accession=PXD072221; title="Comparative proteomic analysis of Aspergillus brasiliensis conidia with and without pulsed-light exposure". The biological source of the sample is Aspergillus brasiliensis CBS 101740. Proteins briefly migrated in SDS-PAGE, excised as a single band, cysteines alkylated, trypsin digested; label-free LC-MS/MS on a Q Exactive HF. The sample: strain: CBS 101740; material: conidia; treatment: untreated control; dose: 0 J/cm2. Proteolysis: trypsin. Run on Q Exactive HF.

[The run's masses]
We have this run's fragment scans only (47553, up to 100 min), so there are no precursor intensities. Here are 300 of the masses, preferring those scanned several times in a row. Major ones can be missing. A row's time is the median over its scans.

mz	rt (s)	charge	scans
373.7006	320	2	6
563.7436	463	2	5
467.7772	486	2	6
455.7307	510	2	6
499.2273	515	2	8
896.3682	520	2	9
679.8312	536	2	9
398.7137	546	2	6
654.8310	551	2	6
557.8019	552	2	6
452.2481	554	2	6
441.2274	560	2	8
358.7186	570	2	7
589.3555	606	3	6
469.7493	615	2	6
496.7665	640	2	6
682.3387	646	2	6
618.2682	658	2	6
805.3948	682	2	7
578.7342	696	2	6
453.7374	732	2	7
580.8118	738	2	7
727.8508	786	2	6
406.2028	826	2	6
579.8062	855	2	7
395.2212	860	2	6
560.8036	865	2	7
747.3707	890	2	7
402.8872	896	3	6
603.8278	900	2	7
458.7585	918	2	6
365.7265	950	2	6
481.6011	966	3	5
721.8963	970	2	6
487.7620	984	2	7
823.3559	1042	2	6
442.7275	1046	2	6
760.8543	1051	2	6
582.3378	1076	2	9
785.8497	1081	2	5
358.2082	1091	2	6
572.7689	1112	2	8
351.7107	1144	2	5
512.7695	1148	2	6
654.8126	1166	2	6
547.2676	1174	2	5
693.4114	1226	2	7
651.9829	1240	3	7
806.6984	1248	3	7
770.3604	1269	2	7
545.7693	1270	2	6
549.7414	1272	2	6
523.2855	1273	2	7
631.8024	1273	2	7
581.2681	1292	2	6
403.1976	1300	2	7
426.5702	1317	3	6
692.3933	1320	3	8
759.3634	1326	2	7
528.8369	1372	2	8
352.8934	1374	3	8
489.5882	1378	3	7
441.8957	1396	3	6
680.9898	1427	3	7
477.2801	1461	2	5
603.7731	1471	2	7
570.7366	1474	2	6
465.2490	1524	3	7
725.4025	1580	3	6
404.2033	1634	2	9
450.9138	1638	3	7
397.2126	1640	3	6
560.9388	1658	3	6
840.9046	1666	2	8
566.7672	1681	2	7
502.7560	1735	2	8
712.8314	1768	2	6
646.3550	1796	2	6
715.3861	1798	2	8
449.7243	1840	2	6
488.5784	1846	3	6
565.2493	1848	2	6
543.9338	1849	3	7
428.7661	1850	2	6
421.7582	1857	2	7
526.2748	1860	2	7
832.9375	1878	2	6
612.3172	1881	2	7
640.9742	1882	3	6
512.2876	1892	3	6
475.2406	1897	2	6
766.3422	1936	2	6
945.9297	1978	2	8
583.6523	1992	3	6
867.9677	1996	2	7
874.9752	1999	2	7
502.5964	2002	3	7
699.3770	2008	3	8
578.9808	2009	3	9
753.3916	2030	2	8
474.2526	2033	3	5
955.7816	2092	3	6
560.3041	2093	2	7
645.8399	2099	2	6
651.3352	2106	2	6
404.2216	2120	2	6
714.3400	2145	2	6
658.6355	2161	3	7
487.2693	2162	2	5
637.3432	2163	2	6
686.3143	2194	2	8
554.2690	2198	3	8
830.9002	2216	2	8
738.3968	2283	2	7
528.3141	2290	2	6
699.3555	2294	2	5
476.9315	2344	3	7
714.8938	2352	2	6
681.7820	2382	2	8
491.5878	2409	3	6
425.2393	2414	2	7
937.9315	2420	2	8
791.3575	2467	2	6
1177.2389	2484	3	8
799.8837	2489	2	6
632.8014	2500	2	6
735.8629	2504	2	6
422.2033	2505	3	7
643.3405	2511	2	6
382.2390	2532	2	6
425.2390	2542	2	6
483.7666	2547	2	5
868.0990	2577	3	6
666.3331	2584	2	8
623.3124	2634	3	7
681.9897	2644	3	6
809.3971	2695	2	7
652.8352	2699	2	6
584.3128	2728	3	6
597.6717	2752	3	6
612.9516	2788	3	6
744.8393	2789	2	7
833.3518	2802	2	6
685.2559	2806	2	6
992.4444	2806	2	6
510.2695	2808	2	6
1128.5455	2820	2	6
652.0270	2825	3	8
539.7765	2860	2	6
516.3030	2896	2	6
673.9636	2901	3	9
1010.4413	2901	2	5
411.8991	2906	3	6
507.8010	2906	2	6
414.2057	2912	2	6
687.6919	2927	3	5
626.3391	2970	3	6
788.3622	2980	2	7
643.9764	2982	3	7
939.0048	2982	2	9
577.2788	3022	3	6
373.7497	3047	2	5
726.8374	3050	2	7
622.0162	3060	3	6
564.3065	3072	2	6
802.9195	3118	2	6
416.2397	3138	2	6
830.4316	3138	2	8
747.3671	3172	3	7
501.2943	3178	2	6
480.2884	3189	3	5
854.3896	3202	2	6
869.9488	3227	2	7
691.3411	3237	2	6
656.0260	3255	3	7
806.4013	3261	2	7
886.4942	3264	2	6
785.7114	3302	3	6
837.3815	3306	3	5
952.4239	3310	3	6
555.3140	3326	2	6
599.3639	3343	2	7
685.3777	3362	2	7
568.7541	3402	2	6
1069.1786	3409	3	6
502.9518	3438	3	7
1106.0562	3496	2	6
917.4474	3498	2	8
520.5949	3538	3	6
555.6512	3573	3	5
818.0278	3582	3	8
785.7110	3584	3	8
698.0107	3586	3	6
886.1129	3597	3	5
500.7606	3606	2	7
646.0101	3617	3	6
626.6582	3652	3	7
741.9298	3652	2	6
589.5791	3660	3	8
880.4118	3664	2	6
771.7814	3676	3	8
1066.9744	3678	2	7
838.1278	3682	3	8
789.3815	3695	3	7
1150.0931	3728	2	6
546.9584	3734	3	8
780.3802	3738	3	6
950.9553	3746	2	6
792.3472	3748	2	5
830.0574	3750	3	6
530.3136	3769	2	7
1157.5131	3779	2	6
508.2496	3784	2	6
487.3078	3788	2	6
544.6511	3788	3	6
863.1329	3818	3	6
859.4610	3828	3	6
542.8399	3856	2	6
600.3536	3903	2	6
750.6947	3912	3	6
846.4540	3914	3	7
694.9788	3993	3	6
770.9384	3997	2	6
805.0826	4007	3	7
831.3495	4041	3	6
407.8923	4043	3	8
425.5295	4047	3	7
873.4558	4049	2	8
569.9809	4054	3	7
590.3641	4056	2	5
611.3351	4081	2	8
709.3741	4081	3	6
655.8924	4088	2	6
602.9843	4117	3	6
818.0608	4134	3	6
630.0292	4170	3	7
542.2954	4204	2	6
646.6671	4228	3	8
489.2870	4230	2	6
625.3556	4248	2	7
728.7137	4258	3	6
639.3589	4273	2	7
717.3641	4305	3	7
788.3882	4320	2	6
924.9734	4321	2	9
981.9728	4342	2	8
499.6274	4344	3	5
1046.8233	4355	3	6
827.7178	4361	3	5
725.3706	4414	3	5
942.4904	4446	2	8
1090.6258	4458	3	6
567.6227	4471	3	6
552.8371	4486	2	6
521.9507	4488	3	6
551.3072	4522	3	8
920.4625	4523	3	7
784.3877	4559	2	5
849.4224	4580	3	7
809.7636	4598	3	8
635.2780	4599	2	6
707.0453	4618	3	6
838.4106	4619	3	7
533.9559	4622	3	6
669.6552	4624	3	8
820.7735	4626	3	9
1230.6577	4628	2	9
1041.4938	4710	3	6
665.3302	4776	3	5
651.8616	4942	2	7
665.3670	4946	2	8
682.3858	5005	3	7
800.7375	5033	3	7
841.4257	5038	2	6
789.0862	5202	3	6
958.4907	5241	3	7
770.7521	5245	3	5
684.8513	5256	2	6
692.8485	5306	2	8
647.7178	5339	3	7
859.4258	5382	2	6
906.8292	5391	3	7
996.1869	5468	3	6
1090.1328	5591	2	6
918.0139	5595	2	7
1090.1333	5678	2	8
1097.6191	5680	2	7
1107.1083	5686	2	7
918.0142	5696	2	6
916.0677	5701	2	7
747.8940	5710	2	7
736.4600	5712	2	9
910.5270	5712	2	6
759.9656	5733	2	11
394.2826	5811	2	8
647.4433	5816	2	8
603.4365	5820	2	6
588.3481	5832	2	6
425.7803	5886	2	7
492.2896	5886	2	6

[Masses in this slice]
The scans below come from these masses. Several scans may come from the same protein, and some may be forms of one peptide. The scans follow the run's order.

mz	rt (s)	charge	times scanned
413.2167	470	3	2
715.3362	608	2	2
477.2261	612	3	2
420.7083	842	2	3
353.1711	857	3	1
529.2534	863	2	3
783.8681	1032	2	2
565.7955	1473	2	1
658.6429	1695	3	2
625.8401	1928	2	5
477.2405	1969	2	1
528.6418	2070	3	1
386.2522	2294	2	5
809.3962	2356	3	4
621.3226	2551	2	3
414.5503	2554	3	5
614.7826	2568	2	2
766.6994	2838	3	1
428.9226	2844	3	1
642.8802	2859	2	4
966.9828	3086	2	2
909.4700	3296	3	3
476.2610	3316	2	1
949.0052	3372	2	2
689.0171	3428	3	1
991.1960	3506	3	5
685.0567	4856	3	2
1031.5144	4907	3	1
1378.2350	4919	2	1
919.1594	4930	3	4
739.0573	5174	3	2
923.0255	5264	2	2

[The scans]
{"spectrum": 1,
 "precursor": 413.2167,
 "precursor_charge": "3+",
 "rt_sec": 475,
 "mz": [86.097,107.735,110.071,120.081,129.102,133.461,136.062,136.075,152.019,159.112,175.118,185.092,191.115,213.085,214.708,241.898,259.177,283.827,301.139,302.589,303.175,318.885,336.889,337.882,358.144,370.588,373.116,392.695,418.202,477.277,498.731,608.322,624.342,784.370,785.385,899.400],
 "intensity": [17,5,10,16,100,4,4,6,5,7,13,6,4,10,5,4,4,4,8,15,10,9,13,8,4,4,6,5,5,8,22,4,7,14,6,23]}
Proposed sequence: LKPDC[Carbamidomethyl]FSSKR - high
Protein: linoleate 8R-lipoxygenase (ASPBRDRAFT_127895, A0A1L9UH05)
Interpreted peaks: y1 (175.118) | y4 (477.277) | y5 (624.342) | y6 (784.370) | y6²⁺ (392.695) | y7 (899.400) | y8²⁺ (498.731) | internal-PDC[Carbamidomethyl] (373.116) | immonium L/I (86.097) | immonium F (120.081)

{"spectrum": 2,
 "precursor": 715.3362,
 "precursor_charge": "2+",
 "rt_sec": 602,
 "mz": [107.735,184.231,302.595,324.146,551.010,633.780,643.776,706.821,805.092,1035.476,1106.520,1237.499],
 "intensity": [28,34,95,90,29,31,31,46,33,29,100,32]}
Proposed sequence: WHAC[Carbamidomethyl]ISQRDEK - low
Protein: linoleate 8R-lipoxygenase (ASPBRDRAFT_127895, A0A1L9UH05), if the peptide is right
Interpreted peaks: y8 (1035.476) | y9 (1106.520) | b2 (324.146) | b10-NH3²⁺ (633.780) | parent-NH3²⁺ (706.821)

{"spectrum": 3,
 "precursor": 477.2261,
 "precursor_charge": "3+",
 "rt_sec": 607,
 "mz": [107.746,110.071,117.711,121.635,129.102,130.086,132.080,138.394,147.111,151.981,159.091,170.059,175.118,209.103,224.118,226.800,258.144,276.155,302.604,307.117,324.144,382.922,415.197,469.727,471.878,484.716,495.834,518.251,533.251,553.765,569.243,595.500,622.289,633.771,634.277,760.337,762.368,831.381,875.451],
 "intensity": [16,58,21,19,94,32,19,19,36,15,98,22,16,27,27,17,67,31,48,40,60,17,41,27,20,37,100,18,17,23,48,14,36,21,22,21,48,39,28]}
Proposed sequence: WHAC[Carbamidomethyl]ISQRDEK - high
Protein: linoleate 8R-lipoxygenase (ASPBRDRAFT_127895, A0A1L9UH05)
Interpreted peaks: y1 (147.111) | y2 (276.155) | y6 (762.368) | y7 (875.451) | y8²⁺ (518.251) | y9²⁺ (553.765) | y10²⁺ (622.289) | y10³⁺ (415.197) | b2 (324.144) | y1-H2O (129.102) | y1-NH3 (130.086) | y2-H2O (258.144) | b9-NH3²⁺ (569.243) | b10-NH3²⁺ (633.771) | internal-HA (209.103) | immonium H (110.071) | immonium W (159.091) | b10-NH3²⁺ 13C (634.277)

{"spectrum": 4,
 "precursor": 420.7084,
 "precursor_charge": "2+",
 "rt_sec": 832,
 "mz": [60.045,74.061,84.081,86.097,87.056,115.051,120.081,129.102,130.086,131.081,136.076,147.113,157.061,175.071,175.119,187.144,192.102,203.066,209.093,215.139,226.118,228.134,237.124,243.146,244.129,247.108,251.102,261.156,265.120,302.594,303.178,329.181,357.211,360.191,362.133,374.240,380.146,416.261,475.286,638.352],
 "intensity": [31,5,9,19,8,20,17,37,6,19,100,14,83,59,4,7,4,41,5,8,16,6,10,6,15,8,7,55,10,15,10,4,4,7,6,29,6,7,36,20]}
Proposed sequence: SDYTLNK - high
Protein: linoleate 8R-lipoxygenase (ASPBRDRAFT_127895, A0A1L9UH05)
Interpreted peaks: y1 (147.113) | y2 (261.156) | y3 (374.240) | y4 (475.286) | y5 (638.352) | b2 (203.066) | y1-H2O (129.102) | y1-NH3 (130.086) | y2-H2O (243.146) | y2-NH3 (244.129) | y3-NH3 (357.211) | a1 (60.045) | a2 (175.071) | internal-TL-CO (187.144) | internal-TL (215.139) | internal-LN (228.134) | internal-YT-CO (237.124) | internal-YT-H2O (247.108) | internal-YT (265.120) | internal-TLN (329.181) | internal-DYT-H2O (362.133) | internal-DYT (380.146) | immonium T (74.061) | immonium K-NH3 (84.081) | immonium L/I (86.097) | immonium N (87.056) | immonium Y (136.076)

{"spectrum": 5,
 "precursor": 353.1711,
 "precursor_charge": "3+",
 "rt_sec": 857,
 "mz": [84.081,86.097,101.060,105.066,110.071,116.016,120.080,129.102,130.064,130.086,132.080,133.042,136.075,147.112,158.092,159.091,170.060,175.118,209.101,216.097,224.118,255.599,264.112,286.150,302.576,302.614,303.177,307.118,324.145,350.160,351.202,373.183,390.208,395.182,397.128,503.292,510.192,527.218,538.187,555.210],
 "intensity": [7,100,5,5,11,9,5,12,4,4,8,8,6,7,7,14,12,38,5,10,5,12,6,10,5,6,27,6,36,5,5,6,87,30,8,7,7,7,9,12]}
Relative to scan 3, this peptide measures about 372.16 Da lighter. The peaks in common include that scan's b2. Shifted by that mass: that scan's y6 to 390.208 (y3 here), y7 to 503.292 (y4 here).
Proposed sequence: WHAC[Carbamidomethyl]ISQR - high
Protein: linoleate 8R-lipoxygenase (ASPBRDRAFT_127895, A0A1L9UH05)
Interpreted peaks: y1 (175.118) | y2 (303.177) | y3 (390.208) | y4 (503.292) | b2 (324.145) | b3 (395.182) | b4 (555.210) | y1-NH3 (158.092) | y2-NH3 (286.150) | y3-NH3 (373.183) | a4 (527.218) | internal-HA (209.101) | internal-SQ (216.097) | immonium L/I (86.097) | immonium H (110.071) | immonium C(cam) (133.042) | immonium W (159.091)

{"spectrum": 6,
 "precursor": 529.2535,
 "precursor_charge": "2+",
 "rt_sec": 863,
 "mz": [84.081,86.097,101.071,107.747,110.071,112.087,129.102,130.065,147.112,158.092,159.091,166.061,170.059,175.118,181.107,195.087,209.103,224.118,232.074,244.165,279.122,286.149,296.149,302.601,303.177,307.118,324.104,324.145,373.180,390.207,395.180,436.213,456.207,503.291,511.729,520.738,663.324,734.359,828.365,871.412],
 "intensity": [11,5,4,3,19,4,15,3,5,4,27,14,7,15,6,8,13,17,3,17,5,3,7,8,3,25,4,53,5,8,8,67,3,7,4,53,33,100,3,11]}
Same neutral mass as scan 5, at another charge and at about the same time. The peaks in common include scan 5's b2, b3, y1, y2, y3 and y4.
Proposed sequence: WHAC[Carbamidomethyl]ISQR - high
Protein: linoleate 8R-lipoxygenase (ASPBRDRAFT_127895, A0A1L9UH05)
Interpreted peaks: y1 (175.118) | y2 (303.177) | y3 (390.207) | y4 (503.291) | y5 (663.324) | y6 (734.359) | y7 (871.412) | y7²⁺ (436.213) | b2 (324.145) | b3 (395.180) | y1-NH3 (158.092) | y2-NH3 (286.149) | y3-NH3 (373.180) | a2 (296.149) | parent-NH3²⁺ (520.738) | internal-HA-CO (181.107) | internal-HA (209.103) | internal-AC[Carbamidomethyl] (232.074) | immonium L/I (86.097) | immonium Q (101.071) | immonium H (110.071) | immonium R-NH3 (112.087) | immonium W (159.091)

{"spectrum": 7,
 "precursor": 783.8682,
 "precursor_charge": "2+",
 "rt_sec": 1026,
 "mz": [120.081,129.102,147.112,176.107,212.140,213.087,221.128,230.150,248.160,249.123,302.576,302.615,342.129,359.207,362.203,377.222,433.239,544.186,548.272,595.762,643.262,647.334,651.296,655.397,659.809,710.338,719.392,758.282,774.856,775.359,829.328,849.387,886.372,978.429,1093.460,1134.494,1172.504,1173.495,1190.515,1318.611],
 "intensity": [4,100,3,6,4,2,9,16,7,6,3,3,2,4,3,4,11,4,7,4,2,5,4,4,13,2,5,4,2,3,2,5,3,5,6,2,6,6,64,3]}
Proposed sequence: FTKPDESDVDANTK - high
Protein: linoleate 8R-lipoxygenase (ASPBRDRAFT_127895, A0A1L9UH05)
Interpreted peaks: y1 (147.112) | y2 (248.160) | y3 (362.203) | y4 (433.239) | y5 (548.272) | y6 (647.334) | y8 (849.387) | y9 (978.429) | y10 (1093.460) | y11 (1190.515) | y11²⁺ (595.762) | y12 (1318.611) | y12²⁺ (659.809) | y13²⁺ (710.338) | b2 (249.123) | b3 (377.222) | b10 (1134.494) | y1-H2O (129.102) | y2-H2O (230.150) | y11-H2O (1172.504) | y11-NH3 (1173.495) | b3-H2O (359.207) | a2 (221.128) | parent-H2O²⁺ (774.856) | parent-NH3²⁺ (775.359) | internal-PD (213.087) | internal-PDE (342.129) | internal-PDESD (544.186) | immonium F (120.081)

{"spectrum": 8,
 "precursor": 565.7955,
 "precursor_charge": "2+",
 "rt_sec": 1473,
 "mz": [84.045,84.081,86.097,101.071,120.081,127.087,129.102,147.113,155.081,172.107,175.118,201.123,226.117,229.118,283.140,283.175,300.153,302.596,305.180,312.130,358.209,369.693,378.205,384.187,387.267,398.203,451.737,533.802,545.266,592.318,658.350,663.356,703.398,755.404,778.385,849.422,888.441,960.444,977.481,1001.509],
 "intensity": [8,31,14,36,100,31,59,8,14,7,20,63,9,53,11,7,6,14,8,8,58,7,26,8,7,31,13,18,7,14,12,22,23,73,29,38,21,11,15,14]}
Proposed sequence: DLFPGKDPNK - high
Protein: linoleate 8R-lipoxygenase (ASPBRDRAFT_127895, A0A1L9UH05)
Interpreted peaks: y1 (147.113) | y3 (358.209) | y7 (755.404) | y7²⁺ (378.205) | y8²⁺ (451.737) | b2 (229.118) | b6 (658.350) | y1-H2O (129.102) | y7-NH3²⁺ (369.693) | a2 (201.123) | internal-PGK (283.175) | internal-PGKD (398.203) | immonium K-NH3 (84.081) | immonium L/I (86.097) | immonium F (120.081)
Further peaks fit a co-eluting peptide: GPQADAAQFAR (2+), giving b2 (155.081) | y1 (175.118) | b3 (283.140) | y5 (592.318) | y6 (663.356) | y7 (778.385) | y8 (849.422) | y9 (977.481)

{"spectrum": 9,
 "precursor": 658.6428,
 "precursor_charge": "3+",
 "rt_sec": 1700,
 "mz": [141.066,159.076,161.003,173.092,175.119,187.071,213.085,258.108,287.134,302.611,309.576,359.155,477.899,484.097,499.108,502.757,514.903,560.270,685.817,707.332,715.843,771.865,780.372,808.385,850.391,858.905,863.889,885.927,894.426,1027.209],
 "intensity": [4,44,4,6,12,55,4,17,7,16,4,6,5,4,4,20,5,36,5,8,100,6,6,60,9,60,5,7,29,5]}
Proposed sequence: DAATGQPVDDRHYIMER - fairly high
Protein: linoleate 8R-lipoxygenase (ASPBRDRAFT_127895, A0A1L9UH05)
Interpreted peaks: y1 (175.119) | y7²⁺ (502.757) | y8²⁺ (560.270) | y11²⁺ (715.843) | y13²⁺ (808.385) | y14²⁺ (858.905) | y15²⁺ (894.426) | b2 (187.071) | b3 (258.108) | b4 (359.155) | y2-NH3 (287.134) | y11-NH3²⁺ (707.332) | y14-NH3²⁺ (850.391) | a2 (159.076) | internal-AT (173.092)

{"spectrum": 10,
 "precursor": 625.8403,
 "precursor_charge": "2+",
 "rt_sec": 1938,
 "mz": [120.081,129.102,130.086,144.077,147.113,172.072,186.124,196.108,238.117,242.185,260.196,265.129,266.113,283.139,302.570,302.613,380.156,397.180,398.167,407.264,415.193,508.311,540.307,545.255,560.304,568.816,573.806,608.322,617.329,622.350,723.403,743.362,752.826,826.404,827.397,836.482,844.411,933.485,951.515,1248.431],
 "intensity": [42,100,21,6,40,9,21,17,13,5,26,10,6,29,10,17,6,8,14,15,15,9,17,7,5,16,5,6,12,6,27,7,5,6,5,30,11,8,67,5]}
Proposed sequence: NGKDLTNTFLK - high
Protein: linoleate 8R-lipoxygenase (ASPBRDRAFT_127895, A0A1L9UH05)
Interpreted peaks: y1 (147.113) | y2 (260.196) | y3 (407.264) | y4 (508.311) | y5 (622.350) | y6 (723.403) | y7 (836.482) | y8 (951.515) | y9²⁺ (540.307) | y10²⁺ (568.816) | b2 (172.072) | b4 (415.193) | b7 (743.362) | b8 (844.411) | y1-H2O (129.102) | y1-NH3 (130.086) | y2-H2O (242.185) | y10-NH3²⁺ (560.304) | b3-NH3 (283.139) | b4-H2O (397.180) | b4-NH3 (398.167) | b8-H2O (826.404) | b8-NH3 (827.397) | a2 (144.077) | parent-NH3²⁺ (617.329) | internal-GK (186.124) | immonium F (120.081)

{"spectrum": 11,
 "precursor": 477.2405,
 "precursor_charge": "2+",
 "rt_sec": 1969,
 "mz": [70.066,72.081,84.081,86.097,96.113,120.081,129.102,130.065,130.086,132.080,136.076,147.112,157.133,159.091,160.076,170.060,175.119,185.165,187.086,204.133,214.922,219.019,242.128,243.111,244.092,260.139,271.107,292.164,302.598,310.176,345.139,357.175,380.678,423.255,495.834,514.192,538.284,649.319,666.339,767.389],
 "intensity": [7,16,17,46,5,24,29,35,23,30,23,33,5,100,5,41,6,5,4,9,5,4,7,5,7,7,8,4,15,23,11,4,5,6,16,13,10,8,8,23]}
Proposed sequence: WTQDLYK - high
Protein: linoleate 8R-lipoxygenase (ASPBRDRAFT_127895, A0A1L9UH05)
Interpreted peaks: y1 (147.112) | y2 (310.176) | y3 (423.255) | y4 (538.284) | y5 (666.339) | y6 (767.389) | y1-H2O (129.102) | y1-NH3 (130.086) | y2-H2O (292.164) | y5-NH3 (649.319) | b4-NH3 (514.192) | a2 (260.139) | internal-QD (244.092) | internal-TQD (345.139) | internal-QDL (357.175) | immonium K-NH3 (84.081) | immonium L/I (86.097) | immonium Y (136.076) | immonium W (159.091)

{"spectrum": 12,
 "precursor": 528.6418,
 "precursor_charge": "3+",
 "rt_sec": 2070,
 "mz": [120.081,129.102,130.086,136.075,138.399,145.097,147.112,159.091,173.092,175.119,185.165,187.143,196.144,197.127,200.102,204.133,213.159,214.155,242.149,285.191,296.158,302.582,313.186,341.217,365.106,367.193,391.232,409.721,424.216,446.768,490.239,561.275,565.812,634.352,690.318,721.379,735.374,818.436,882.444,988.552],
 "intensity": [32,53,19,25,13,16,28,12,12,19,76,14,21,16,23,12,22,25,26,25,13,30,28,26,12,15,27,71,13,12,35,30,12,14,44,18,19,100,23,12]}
Proposed sequence: VIQIAAGLPSTSKNGK - high
Protein: linoleate 8R-lipoxygenase (ASPBRDRAFT_127895, A0A1L9UH05)
Interpreted peaks: y1 (147.112) | y2 (204.133) | y6 (634.352) | y7 (721.379) | y8 (818.436) | y8²⁺ (409.721) | y10 (988.552) | y12²⁺ (565.812) | b2 (213.159) | b3 (341.217) | y1-H2O (129.102) | y1-NH3 (130.086) | a2 (185.165) | internal-AAG (200.102) | internal-AGL (242.149) | internal-QIA (313.186)

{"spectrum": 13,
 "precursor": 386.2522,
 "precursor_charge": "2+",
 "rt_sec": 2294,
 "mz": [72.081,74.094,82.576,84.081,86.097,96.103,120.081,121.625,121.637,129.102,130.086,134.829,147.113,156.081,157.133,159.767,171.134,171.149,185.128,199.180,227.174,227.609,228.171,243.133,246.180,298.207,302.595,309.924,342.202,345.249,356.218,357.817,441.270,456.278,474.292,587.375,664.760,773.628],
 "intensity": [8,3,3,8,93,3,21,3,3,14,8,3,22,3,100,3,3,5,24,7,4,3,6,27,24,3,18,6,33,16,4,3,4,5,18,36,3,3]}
Proposed sequence: ALLEVVK - high
Protein: linoleate 8R-lipoxygenase (ASPBRDRAFT_127895, A0A1L9UH05)
Interpreted peaks: y1 (147.113) | y2 (246.180) | y3 (345.249) | y4 (474.292) | y5 (587.375) | b2 (185.128) | y1-H2O (129.102) | y1-NH3 (130.086) | y2-H2O (228.171) | y4-H2O (456.278) | a2 (157.133) | internal-LL-CO (199.180) | internal-LL (227.174) | internal-LE (243.133) | internal-LEV (342.202) | internal-LLE (356.218) | internal-LEVV (441.270) | immonium V (72.081) | immonium K-NH3 (84.081) | immonium L/I (86.097)

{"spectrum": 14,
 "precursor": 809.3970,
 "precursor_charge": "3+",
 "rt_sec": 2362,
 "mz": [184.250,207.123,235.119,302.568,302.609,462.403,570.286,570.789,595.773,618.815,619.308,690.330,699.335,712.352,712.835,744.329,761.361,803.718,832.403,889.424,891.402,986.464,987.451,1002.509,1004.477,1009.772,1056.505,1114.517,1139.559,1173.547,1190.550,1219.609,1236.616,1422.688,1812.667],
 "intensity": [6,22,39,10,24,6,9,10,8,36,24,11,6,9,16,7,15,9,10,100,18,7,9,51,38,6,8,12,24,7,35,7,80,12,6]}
Proposed sequence: KADGSGNNFLWPHIGAAGSHYAR - high
Protein: linoleate 8R-lipoxygenase (ASPBRDRAFT_127895, A0A1L9UH05)
Interpreted peaks: y6 (690.330) | y7 (761.361) | y8 (832.403) | y9 (889.424) | y10 (1002.509) | y11 (1139.559) | y11²⁺ (570.286) | y12 (1236.616) | y12²⁺ (618.815) | y13 (1422.688) | y20²⁺ (1056.505) | b8 (744.329) | b9 (891.402) | b10 (1004.477) | b11 (1190.550) | b11²⁺ (595.773) | b13²⁺ (712.835) | b10-H2O (986.464) | b10-NH3 (987.451) | parent-NH3³⁺ (803.718) | internal-PH-CO (207.123) | internal-PH (235.119) | y11²⁺ 13C (570.789)

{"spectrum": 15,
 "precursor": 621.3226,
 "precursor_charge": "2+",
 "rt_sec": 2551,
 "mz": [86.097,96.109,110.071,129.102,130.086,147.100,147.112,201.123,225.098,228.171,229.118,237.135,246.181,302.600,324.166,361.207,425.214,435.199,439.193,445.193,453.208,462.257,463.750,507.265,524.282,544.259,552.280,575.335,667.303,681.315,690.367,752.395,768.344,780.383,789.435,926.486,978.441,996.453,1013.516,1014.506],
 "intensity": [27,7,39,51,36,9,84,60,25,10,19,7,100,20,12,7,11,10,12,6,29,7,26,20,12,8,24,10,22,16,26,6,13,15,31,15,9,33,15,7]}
Proposed sequence: DLSHVDLTDVK - high
Protein: linoleate 8R-lipoxygenase (ASPBRDRAFT_127895, A0A1L9UH05)
Interpreted peaks: y1 (147.112) | y2 (246.181) | y3 (361.207) | y4 (462.257) | y5 (575.335) | y6 (690.367) | y7 (789.435) | y8 (926.486) | y8²⁺ (463.750) | y9 (1013.516) | y9²⁺ (507.265) | b2 (229.118) | b4 (453.208) | b5 (552.280) | b6 (667.303) | b7 (780.383) | b9 (996.453) | y1-H2O (129.102) | y1-NH3 (130.086) | y2-H2O (228.171) | b4-H2O (435.199) | b9-H2O (978.441) | a2 (201.123) | a4 (425.214) | a5 (524.282) | a7 (752.395) | internal-SH (225.098) | internal-HV (237.135) | internal-SHV (324.166) | internal-SHVD (439.193) | internal-DLTD (445.193) | immonium L/I (86.097) | immonium H (110.071)

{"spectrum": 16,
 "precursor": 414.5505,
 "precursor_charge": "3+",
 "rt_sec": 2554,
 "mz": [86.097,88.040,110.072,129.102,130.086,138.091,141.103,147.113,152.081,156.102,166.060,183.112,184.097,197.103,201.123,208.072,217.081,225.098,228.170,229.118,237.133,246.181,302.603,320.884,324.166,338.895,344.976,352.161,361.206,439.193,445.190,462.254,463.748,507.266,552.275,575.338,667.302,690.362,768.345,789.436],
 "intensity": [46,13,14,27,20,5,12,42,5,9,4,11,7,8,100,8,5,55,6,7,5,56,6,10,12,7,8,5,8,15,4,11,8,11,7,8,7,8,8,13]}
Same neutral mass as scan 15, in a different charge state and at about the same time. Recurring here: scan 15's y2, y3, y4, y5, y6, y7, y8²⁺ and y9²⁺.
Proposed sequence: DLSHVDLTDVK - high
Protein: linoleate 8R-lipoxygenase (ASPBRDRAFT_127895, A0A1L9UH05)
Interpreted peaks: y1 (147.113) | y2 (246.181) | y3 (361.206) | y4 (462.254) | y5 (575.338) | y6 (690.362) | y7 (789.436) | y8²⁺ (463.748) | y9²⁺ (507.266) | b2 (229.118) | b5 (552.275) | b6 (667.302) | y1-H2O (129.102) | y1-NH3 (130.086) | y2-H2O (228.170) | a1 (88.040) | a2 (201.123) | internal-SH-CO (197.103) | internal-TD (217.081) | internal-SH (225.098) | internal-HV (237.133) | internal-SHV (324.166) | internal-HVD (352.161) | internal-SHVD (439.193) | internal-DLTD (445.190) | immonium L/I (86.097) | immonium H (110.072)

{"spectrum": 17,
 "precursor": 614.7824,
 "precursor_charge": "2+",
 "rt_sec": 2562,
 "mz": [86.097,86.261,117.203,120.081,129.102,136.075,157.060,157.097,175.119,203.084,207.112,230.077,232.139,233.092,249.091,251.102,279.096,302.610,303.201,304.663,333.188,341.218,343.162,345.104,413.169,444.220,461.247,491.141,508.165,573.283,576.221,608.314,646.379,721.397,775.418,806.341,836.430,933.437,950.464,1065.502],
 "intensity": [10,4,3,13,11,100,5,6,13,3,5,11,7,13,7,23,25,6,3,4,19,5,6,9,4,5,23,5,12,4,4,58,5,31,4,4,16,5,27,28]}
Proposed sequence: YDNDLFQTGR - high
Protein: linoleate 8R-lipoxygenase (ASPBRDRAFT_127895, A0A1L9UH05)
Interpreted peaks: y1 (175.119) | y2 (232.139) | y3 (333.188) | y4 (461.247) | y5 (608.314) | y5²⁺ (304.663) | y6 (721.397) | y7 (836.430) | y8 (950.464) | y9 (1065.502) | b2 (279.096) | b4 (508.165) | y4-NH3 (444.220) | y8-NH3 (933.437) | b4-NH3 (491.141) | a2 (251.102) | internal-DN (230.077) | internal-NDL (343.162) | internal-DND (345.104) | immonium L/I (86.097) | immonium F (120.081) | immonium Y (136.075)

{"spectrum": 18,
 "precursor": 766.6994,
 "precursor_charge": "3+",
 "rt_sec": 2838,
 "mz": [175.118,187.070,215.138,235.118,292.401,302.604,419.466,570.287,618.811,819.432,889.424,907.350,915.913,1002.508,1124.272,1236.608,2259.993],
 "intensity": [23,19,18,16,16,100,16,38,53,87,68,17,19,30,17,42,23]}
Compared with scan 14, this peptide measures about 128.09 Da lighter. The peaks in common include scan 14's y9, y10, y11²⁺, y12 and y12²⁺.
Proposed sequence: ADGSGNNFLWPHIGAAGSHYAR - fairly high
Protein: linoleate 8R-lipoxygenase (ASPBRDRAFT_127895, A0A1L9UH05)
Interpreted peaks: y1 (175.118) | y9 (889.424) | y10 (1002.508) | y11²⁺ (570.287) | y12 (1236.608) | y12²⁺ (618.811) | b2 (187.070) | internal-PH (235.118)

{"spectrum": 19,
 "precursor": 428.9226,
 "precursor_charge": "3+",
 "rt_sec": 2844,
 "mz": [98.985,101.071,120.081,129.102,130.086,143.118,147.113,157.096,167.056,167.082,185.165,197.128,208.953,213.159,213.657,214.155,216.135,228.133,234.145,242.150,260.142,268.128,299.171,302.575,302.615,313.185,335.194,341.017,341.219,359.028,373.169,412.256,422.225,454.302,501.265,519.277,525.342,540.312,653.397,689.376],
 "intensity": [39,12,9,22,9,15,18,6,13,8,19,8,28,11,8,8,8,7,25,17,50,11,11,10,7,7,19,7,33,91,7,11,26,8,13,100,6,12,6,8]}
Relative to scan 12, the neutral mass is about 299.16 Da lighter. The peaks in common include scan 12's b2, b3 and y1. Moved by the same mass, divided by the ion's charge: that scan's y6 to 335.194 (y3 here), y7 to 422.225 (y4 here), y8 to 519.277 (y5 here), y8²⁺ to 260.142 (y5²⁺ here).
Proposed sequence: VIQIAAGLPSTSK - high
Protein: linoleate 8R-lipoxygenase (ASPBRDRAFT_127895, A0A1L9UH05)
Interpreted peaks: y1 (147.113) | y2 (234.145) | y3 (335.194) | y4 (422.225) | y5 (519.277) | y5²⁺ (260.142) | y7 (689.376) | b2 (213.159) | b3 (341.219) | b4 (454.302) | b5 (525.342) | b7 (653.397) | y1-H2O (129.102) | y1-NH3 (130.086) | y2-H2O (216.135) | y5-H2O (501.265) | a2 (185.165) | internal-IQ-CO (214.155) | internal-IQ (242.150) | internal-QIA (313.185) | internal-PSTS (373.169) | immonium Q (101.071)

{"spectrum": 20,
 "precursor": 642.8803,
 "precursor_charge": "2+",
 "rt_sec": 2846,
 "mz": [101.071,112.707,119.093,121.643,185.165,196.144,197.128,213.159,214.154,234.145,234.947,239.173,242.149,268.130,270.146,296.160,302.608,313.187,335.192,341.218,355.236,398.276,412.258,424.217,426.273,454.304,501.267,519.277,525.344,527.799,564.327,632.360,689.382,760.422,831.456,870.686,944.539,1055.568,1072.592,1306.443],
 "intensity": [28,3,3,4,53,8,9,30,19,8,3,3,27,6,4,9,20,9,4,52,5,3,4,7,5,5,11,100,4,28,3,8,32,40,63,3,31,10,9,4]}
The same neutral mass as scan 19, at another charge and at about the same time. Shared peaks include scan 19's b2, b3, b4, b5, y2, y3, y5 and y7.
Proposed sequence: VIQIAAGLPSTSK - high
Protein: linoleate 8R-lipoxygenase (ASPBRDRAFT_127895, A0A1L9UH05)
Interpreted peaks: y2 (234.145) | y3 (335.192) | y5 (519.277) | y6 (632.360) | y7 (689.382) | y8 (760.422) | y9 (831.456) | y10 (944.539) | y11 (1072.592) | b2 (213.159) | b3 (341.218) | b4 (454.304) | b5 (525.344) | y5-H2O (501.267) | y11-NH3 (1055.568) | y11-H2O²⁺ (527.799) | a2 (185.165) | internal-IQ-CO (214.154) | internal-IQ (242.149) | internal-QIA (313.187) | internal-IQI (355.236) | internal-IQIA (426.273) | immonium Q (101.071)

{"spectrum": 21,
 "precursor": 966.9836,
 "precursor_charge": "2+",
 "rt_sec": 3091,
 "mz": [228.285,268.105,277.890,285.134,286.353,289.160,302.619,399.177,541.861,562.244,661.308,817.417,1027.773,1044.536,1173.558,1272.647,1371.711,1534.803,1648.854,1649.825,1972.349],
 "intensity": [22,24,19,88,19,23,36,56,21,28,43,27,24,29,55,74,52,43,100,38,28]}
Proposed sequence: FHNYVVENLATINEGGR - fairly high
Protein: linoleate 8R-lipoxygenase (ASPBRDRAFT_127895, A0A1L9UH05)
Interpreted peaks: y3 (289.160) | y8 (817.417) | y10 (1044.536) | y12 (1272.647) | y13 (1371.711) | y14 (1534.803) | y15 (1648.854) | b2 (285.134) | b3 (399.177) | b4 (562.244) | b5 (661.308)

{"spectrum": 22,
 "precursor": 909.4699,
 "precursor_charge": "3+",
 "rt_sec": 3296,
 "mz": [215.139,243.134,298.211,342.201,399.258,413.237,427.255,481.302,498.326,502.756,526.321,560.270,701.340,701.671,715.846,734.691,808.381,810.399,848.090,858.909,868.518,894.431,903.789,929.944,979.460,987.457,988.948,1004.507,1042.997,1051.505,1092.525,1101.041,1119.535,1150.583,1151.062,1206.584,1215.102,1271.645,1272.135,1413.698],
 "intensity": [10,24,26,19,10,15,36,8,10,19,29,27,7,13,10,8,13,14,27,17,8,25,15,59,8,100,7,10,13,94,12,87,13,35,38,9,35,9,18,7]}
Relative to scan 9, the neutral mass is about 752.48 Da heavier. Shared peaks include that scan's y7²⁺, y8²⁺, y11²⁺, y13²⁺, y14²⁺ and y15²⁺.
Proposed sequence: ALLEVVKDAATGQPVDDRHYIMER - high
Protein: linoleate 8R-lipoxygenase (ASPBRDRAFT_127895, A0A1L9UH05)
Interpreted peaks: y7 (1004.507) | y7²⁺ (502.756) | y8 (1119.535) | y8²⁺ (560.270) | y11²⁺ (715.846) | y13²⁺ (808.381) | y14²⁺ (858.909) | y15²⁺ (894.431) | y16²⁺ (929.944) | y17²⁺ (987.457) | y18²⁺ (1051.505) | y19²⁺ (1101.041) | y20²⁺ (1150.583) | y21²⁺ (1215.102) | y21³⁺ (810.399) | y22²⁺ (1271.645) | y22³⁺ (848.090) | b3 (298.211) | b4 (427.255) | b5 (526.321) | b8 (868.518) | y18-NH3²⁺ (1042.997) | y19-NH3²⁺ (1092.525) | y21-NH3²⁺ (1206.584) | a4 (399.258) | a5 (498.326) | parent-NH3³⁺ (903.789) | internal-LE-CO (215.139) | internal-LE (243.134) | internal-LEV (342.201) | y22²⁺ 13C (1272.135)

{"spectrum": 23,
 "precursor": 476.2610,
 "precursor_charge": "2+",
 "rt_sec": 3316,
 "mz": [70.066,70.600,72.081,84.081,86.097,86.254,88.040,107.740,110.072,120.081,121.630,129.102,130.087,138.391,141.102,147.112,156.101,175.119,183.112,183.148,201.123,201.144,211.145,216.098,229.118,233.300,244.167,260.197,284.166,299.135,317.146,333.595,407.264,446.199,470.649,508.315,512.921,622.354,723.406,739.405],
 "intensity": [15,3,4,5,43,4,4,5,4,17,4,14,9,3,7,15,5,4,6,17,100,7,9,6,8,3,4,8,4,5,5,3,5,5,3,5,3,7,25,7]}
Compared with scan 10, the neutral mass is about 299.16 Da lighter. Recurring here: that scan's y1, y2, y3, y4, y5 and y6.
Proposed sequence: DLTNTFLK - high
Protein: linoleate 8R-lipoxygenase (ASPBRDRAFT_127895, A0A1L9UH05)
Interpreted peaks: y1 (147.112) | y2 (260.197) | y3 (407.264) | y4 (508.315) | y5 (622.354) | y6 (723.406) | b2 (229.118) | y1-H2O (129.102) | y1-NH3 (130.087) | a1 (88.040) | a2 (201.123) | internal-TN (216.098) | internal-TNT-H2O (299.135) | internal-TNT (317.146) | immonium K-NH3 (84.081) | immonium L/I (86.097) | immonium F (120.081)

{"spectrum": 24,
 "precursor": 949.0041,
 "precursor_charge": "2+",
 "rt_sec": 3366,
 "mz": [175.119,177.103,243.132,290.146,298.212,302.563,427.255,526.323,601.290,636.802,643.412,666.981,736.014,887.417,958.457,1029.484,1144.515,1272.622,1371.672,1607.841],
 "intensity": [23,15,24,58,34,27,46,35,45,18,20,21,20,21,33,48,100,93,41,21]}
Compared with scan 22, the neutral mass is about 829.39 Da lighter. The peaks in common include scan 22's b3, b4 and b5. Moved by the same mass, divided by the ion's charge: scan 22's y7 to 175.119 (y1 here), y8 to 290.146 (y2 here), y18²⁺ to 636.802 (y12²⁺ here).
Proposed sequence: ALLEVVKDAATGQPVDDR - high
Protein: linoleate 8R-lipoxygenase (ASPBRDRAFT_127895, A0A1L9UH05)
Interpreted peaks: y1 (175.119) | y2 (290.146) | y5 (601.290) | y8 (887.417) | y9 (958.457) | y10 (1029.484) | y11 (1144.515) | y12 (1272.622) | y12²⁺ (636.802) | y13 (1371.672) | b3 (298.212) | b4 (427.255) | b5 (526.323) | b16 (1607.841) | internal-LE (243.132)

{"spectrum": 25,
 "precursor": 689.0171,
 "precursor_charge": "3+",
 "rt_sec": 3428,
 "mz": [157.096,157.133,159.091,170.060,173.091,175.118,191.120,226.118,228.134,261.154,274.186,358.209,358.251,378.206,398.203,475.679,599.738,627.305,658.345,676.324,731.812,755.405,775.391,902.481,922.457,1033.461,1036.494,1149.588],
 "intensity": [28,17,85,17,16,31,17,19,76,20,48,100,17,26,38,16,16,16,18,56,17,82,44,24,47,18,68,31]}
Compared with scan 8, this peptide measures about 934.45 Da heavier. Recurring here: that scan's y3, y7 and y7²⁺.
Proposed sequence: WTQDLYKDLFPGKDPNK - fairly high
Protein: linoleate 8R-lipoxygenase (ASPBRDRAFT_127895, A0A1L9UH05)
Interpreted peaks: y2 (261.154) | y3 (358.209) | y6 (658.345) | y7 (755.405) | y7²⁺ (378.206) | y8 (902.481) | b8-NH3 (1033.461) | internal-PGKD (398.203) | immonium W (159.091)
Further peaks fit a co-eluting peptide: GVAINFVTADDVR (2+), giving b2 (157.096) | y1 (175.118) | b3 (228.134) | y2 (274.186) | y6 (676.324) | y7 (775.391) | y8 (922.457) | y10 (1149.588)

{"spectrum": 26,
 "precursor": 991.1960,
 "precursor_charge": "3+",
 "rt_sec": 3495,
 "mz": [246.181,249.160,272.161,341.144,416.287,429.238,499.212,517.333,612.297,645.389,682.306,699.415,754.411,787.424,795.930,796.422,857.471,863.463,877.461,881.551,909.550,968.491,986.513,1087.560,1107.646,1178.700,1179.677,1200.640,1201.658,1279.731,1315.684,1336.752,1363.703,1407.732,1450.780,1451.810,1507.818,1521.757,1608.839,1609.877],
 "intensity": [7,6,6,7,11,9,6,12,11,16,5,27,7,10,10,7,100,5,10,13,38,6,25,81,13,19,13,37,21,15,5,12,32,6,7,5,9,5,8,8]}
Proposed sequence: unknown

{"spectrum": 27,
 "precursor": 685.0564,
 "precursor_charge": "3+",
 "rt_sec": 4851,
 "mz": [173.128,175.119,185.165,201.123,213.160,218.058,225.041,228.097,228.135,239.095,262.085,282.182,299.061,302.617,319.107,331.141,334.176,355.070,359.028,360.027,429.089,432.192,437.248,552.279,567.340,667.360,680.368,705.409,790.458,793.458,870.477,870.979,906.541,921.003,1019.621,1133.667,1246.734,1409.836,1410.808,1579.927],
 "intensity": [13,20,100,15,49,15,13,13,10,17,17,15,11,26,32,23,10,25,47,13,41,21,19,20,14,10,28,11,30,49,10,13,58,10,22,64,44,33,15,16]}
Proposed sequence: LVTC[Carbamidomethyl]GLYINIILKDYVR - high
Protein: linoleate 8R-lipoxygenase (ASPBRDRAFT_127895, A0A1L9UH05)
Interpreted peaks: y1 (175.119) | y3 (437.248) | y4 (552.279) | y5 (680.368) | y6 (793.458) | y7 (906.541) | y8 (1019.621) | y9 (1133.667) | y9²⁺ (567.340) | y10 (1246.734) | y11 (1409.836) | y11²⁺ (705.409) | y13 (1579.927) | y13²⁺ (790.458) | y14²⁺ (870.477) | y15²⁺ (921.003) | b2 (213.160) | a2 (185.165) | internal-VT-CO (173.128) | internal-VT (201.123) | internal-C[Carbamidomethyl]G (218.058) | internal-IN (228.135) | internal-TC[Carbamidomethyl] (262.085) | internal-TC[Carbamidomethyl]G (319.107) | internal-C[Carbamidomethyl]GL (331.141) | internal-GLY (334.176) | internal-TC[Carbamidomethyl]GL (432.192) | y14²⁺ 13C (870.979)

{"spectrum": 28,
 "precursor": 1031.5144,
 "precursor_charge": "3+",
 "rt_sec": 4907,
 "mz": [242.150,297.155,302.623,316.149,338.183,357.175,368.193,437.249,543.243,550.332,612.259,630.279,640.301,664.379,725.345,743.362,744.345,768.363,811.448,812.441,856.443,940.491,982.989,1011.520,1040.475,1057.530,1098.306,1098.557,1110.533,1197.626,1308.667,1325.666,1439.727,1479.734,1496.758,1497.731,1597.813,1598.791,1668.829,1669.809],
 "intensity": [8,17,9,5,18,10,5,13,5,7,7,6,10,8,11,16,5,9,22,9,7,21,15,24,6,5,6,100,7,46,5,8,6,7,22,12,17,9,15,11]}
Proposed sequence: ADIQDSLLGGSAPAQATGNQVSAEFNLVYR - high
Protein: linoleate 8R-lipoxygenase (ASPBRDRAFT_127895, A0A1L9UH05)
Interpreted peaks: y2 (338.183) | y3 (437.249) | y4 (550.332) | y5 (664.379) | y6 (811.448) | y7 (940.491) | y8 (1011.520) | y9 (1098.557) | y10 (1197.626) | y11 (1325.666) | y12 (1439.727) | y13 (1496.758) | y14 (1597.813) | y15 (1668.829) | y18²⁺ (982.989) | b5 (543.243) | b6 (630.279) | b7 (743.362) | b8 (856.443) | b11 (1057.530) | y11-NH3 (1308.667) | y13-NH3 (1479.734) | b6-H2O (612.259) | b7-H2O (725.345) | b11-NH3 (1040.475) | b12-H2O (1110.533) | internal-IQ (242.150) | internal-PAQ (297.155) | internal-DSL (316.149) | internal-DIQ (357.175) | internal-APAQ (368.193)

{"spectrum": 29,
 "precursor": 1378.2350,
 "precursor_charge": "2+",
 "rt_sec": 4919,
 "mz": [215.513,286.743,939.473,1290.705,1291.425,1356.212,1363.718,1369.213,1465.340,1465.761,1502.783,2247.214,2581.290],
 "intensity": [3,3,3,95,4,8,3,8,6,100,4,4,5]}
Proposed sequence: SVRPTTVQSPSLPDPNTLFTSLLER - low
Protein: linoleate 8R-lipoxygenase (ASPBRDRAFT_127895, A0A1L9UH05), if the peptide is right
Interpreted peaks: y11 (1290.705) | y13 (1502.783) | b14 (1465.761) | b9-NH3 (939.473) | parent-H2O²⁺ (1369.213)

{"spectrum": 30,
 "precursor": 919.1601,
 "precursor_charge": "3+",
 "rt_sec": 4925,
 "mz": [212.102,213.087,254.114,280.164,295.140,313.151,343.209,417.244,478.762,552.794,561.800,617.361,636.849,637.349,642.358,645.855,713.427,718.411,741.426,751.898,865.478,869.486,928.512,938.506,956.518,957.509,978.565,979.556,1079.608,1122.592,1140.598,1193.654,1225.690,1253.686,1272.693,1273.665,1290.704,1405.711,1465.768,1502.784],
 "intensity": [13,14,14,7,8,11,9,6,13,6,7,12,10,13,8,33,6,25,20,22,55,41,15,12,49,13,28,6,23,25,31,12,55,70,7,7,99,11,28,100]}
Proposed sequence: SVRPTTVQSPSLPDPNTLFTSLLER - high
Protein: linoleate 8R-lipoxygenase (ASPBRDRAFT_127895, A0A1L9UH05)
Interpreted peaks: y3 (417.244) | y5 (617.361) | y6 (718.411) | y7 (865.478) | y8 (978.565) | y9 (1079.608) | y10 (1193.654) | y11 (1290.704) | y11²⁺ (645.855) | y13 (1502.784) | y13²⁺ (751.898) | b3 (343.209) | b6 (642.358) | b7 (741.426) | b8 (869.486) | b9 (956.518) | b9²⁺ (478.762) | b11 (1140.598) | b12 (1253.686) | b14 (1465.768) | y11-H2O (1272.693) | y11-H2O²⁺ (636.849) | y11-NH3²⁺ (637.349) | b9-H2O (938.506) | b11-H2O (1122.592) | b11-H2O²⁺ (561.800) | a7 (713.427) | a12 (1225.690) | internal-PN (212.102) | internal-PD (213.087) | internal-QSP-H2O (295.140) | internal-QSP (313.151)

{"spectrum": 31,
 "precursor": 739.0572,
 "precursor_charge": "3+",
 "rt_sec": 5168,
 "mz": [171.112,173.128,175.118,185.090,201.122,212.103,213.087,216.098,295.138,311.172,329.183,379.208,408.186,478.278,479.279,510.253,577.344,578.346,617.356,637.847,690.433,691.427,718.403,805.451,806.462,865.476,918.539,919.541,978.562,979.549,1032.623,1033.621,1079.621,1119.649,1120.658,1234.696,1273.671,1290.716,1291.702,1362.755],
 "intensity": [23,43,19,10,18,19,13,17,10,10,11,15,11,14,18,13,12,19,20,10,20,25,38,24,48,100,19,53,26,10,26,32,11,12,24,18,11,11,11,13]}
Against scan 30, this peptide measures about 540.31 Da lighter. Recurring here: that scan's y5, y6, y7, y8, y9 and y11. Moved by the same mass: scan 30's b7 to 201.122 (b2 here), b8 to 329.183 (b3 here).
Proposed sequence: TVQSPSLPDPNTLFTSLLER - fairly high
Protein: linoleate 8R-lipoxygenase (ASPBRDRAFT_127895, A0A1L9UH05)
Interpreted peaks: y1 (175.118) | y5 (617.356) | y6 (718.403) | y7 (865.476) | y8 (978.562) | y9 (1079.621) | y11 (1290.716) | b2 (201.122) | b3 (329.183) | y11-NH3 (1273.671) | b3-H2O (311.172) | a2 (173.128) | internal-PSLPD (510.253)

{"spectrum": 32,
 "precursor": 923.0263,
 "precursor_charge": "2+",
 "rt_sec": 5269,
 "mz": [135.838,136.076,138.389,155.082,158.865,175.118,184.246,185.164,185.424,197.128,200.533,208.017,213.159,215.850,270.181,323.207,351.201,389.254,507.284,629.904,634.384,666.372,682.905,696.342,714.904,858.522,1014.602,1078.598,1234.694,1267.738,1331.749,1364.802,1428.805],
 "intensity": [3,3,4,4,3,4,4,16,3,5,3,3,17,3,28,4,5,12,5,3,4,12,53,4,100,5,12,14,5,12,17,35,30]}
Proposed sequence: VLGFPPGVGVLLLM[Oxidation]FNR - high
Protein: linoleate 8R-lipoxygenase (ASPBRDRAFT_127895, A0A1L9UH05)
Interpreted peaks: y1 (175.118) | y5 (696.342) | y9 (1078.598) | y11 (1234.694) | y12 (1331.749) | y12²⁺ (666.372) | y13 (1428.805) | y13²⁺ (714.904) | b2 (213.159) | b3 (270.181) | y7-CH4SO (858.522) | y9-CH4SO (1014.602) | y13-CH4SO (1364.802) | y13-CH4SO²⁺ (682.905) | a2 (185.164) | internal-PG (155.082) | internal-PPGV (351.201)

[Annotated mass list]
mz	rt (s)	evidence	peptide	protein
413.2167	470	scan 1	LKPDC[Carbamidomethyl]FSSKR	linoleate 8R-lipoxygenase (A0A1L9UH05)
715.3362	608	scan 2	WHAC[Carbamidomethyl]ISQRDEK (uncertain)	linoleate 8R-lipoxygenase (A0A1L9UH05), if the peptide is right
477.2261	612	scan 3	WHAC[Carbamidomethyl]ISQRDEK	linoleate 8R-lipoxygenase (A0A1L9UH05)
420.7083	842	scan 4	SDYTLNK	linoleate 8R-lipoxygenase (A0A1L9UH05)
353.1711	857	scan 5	WHAC[Carbamidomethyl]ISQR	linoleate 8R-lipoxygenase (A0A1L9UH05)
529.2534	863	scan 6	WHAC[Carbamidomethyl]ISQR	linoleate 8R-lipoxygenase (A0A1L9UH05)
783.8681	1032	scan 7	FTKPDESDVDANTK	linoleate 8R-lipoxygenase (A0A1L9UH05)
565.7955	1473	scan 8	DLFPGKDPNK	linoleate 8R-lipoxygenase (A0A1L9UH05)
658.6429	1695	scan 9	DAATGQPVDDRHYIMER	linoleate 8R-lipoxygenase (A0A1L9UH05)
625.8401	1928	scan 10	NGKDLTNTFLK	linoleate 8R-lipoxygenase (A0A1L9UH05)
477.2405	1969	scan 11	WTQDLYK	linoleate 8R-lipoxygenase (A0A1L9UH05)
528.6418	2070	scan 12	VIQIAAGLPSTSKNGK	linoleate 8R-lipoxygenase (A0A1L9UH05)
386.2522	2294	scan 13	ALLEVVK	linoleate 8R-lipoxygenase (A0A1L9UH05)
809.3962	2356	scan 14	KADGSGNNFLWPHIGAAGSHYAR	linoleate 8R-lipoxygenase (A0A1L9UH05)
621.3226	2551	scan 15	DLSHVDLTDVK	linoleate 8R-lipoxygenase (A0A1L9UH05)
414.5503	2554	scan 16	DLSHVDLTDVK	linoleate 8R-lipoxygenase (A0A1L9UH05)
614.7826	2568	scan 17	YDNDLFQTGR	linoleate 8R-lipoxygenase (A0A1L9UH05)
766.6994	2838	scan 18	ADGSGNNFLWPHIGAAGSHYAR	linoleate 8R-lipoxygenase (A0A1L9UH05)
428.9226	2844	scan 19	VIQIAAGLPSTSK	linoleate 8R-lipoxygenase (A0A1L9UH05)
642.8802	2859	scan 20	VIQIAAGLPSTSK	linoleate 8R-lipoxygenase (A0A1L9UH05)
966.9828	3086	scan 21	FHNYVVENLATINEGGR	linoleate 8R-lipoxygenase (A0A1L9UH05)
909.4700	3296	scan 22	ALLEVVKDAATGQPVDDRHYIMER	linoleate 8R-lipoxygenase (A0A1L9UH05)
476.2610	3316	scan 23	DLTNTFLK	linoleate 8R-lipoxygenase (A0A1L9UH05)
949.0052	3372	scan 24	ALLEVVKDAATGQPVDDR	linoleate 8R-lipoxygenase (A0A1L9UH05)
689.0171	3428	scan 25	WTQDLYKDLFPGKDPNK	linoleate 8R-lipoxygenase (A0A1L9UH05)
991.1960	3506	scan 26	no label	-
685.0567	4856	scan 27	LVTC[Carbamidomethyl]GLYINIILKDYVR	linoleate 8R-lipoxygenase (A0A1L9UH05)
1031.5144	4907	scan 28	ADIQDSLLGGSAPAQATGNQVSAEFNLVYR	linoleate 8R-lipoxygenase (A0A1L9UH05)
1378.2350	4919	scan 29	SVRPTTVQSPSLPDPNTLFTSLLER (uncertain)	linoleate 8R-lipoxygenase (A0A1L9UH05), if the peptide is right
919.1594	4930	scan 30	SVRPTTVQSPSLPDPNTLFTSLLER	linoleate 8R-lipoxygenase (A0A1L9UH05)
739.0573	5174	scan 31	TVQSPSLPDPNTLFTSLLER	linoleate 8R-lipoxygenase (A0A1L9UH05)
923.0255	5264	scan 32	VLGFPPGVGVLLLM[Oxidation]FNR	linoleate 8R-lipoxygenase (A0A1L9UH05)

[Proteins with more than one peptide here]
- Scans 1, 3, 4, 5, 6, 7, 8, 9, 10, 11, 12, 13, 14, 15, 16, 17, 18, 19, 20, 21, 22, 23, 24, 25, 27, 28, 30, 31 and 32: 26 peptides of linoleate 8R-lipoxygenase (ASPBRDRAFT_127895, A0A1L9UH05). These scans cover residues 52-110, 132-179, 210-216, 245-329 and 347-404 of its 1081 residues. Scans 2 and 29 may belong here too.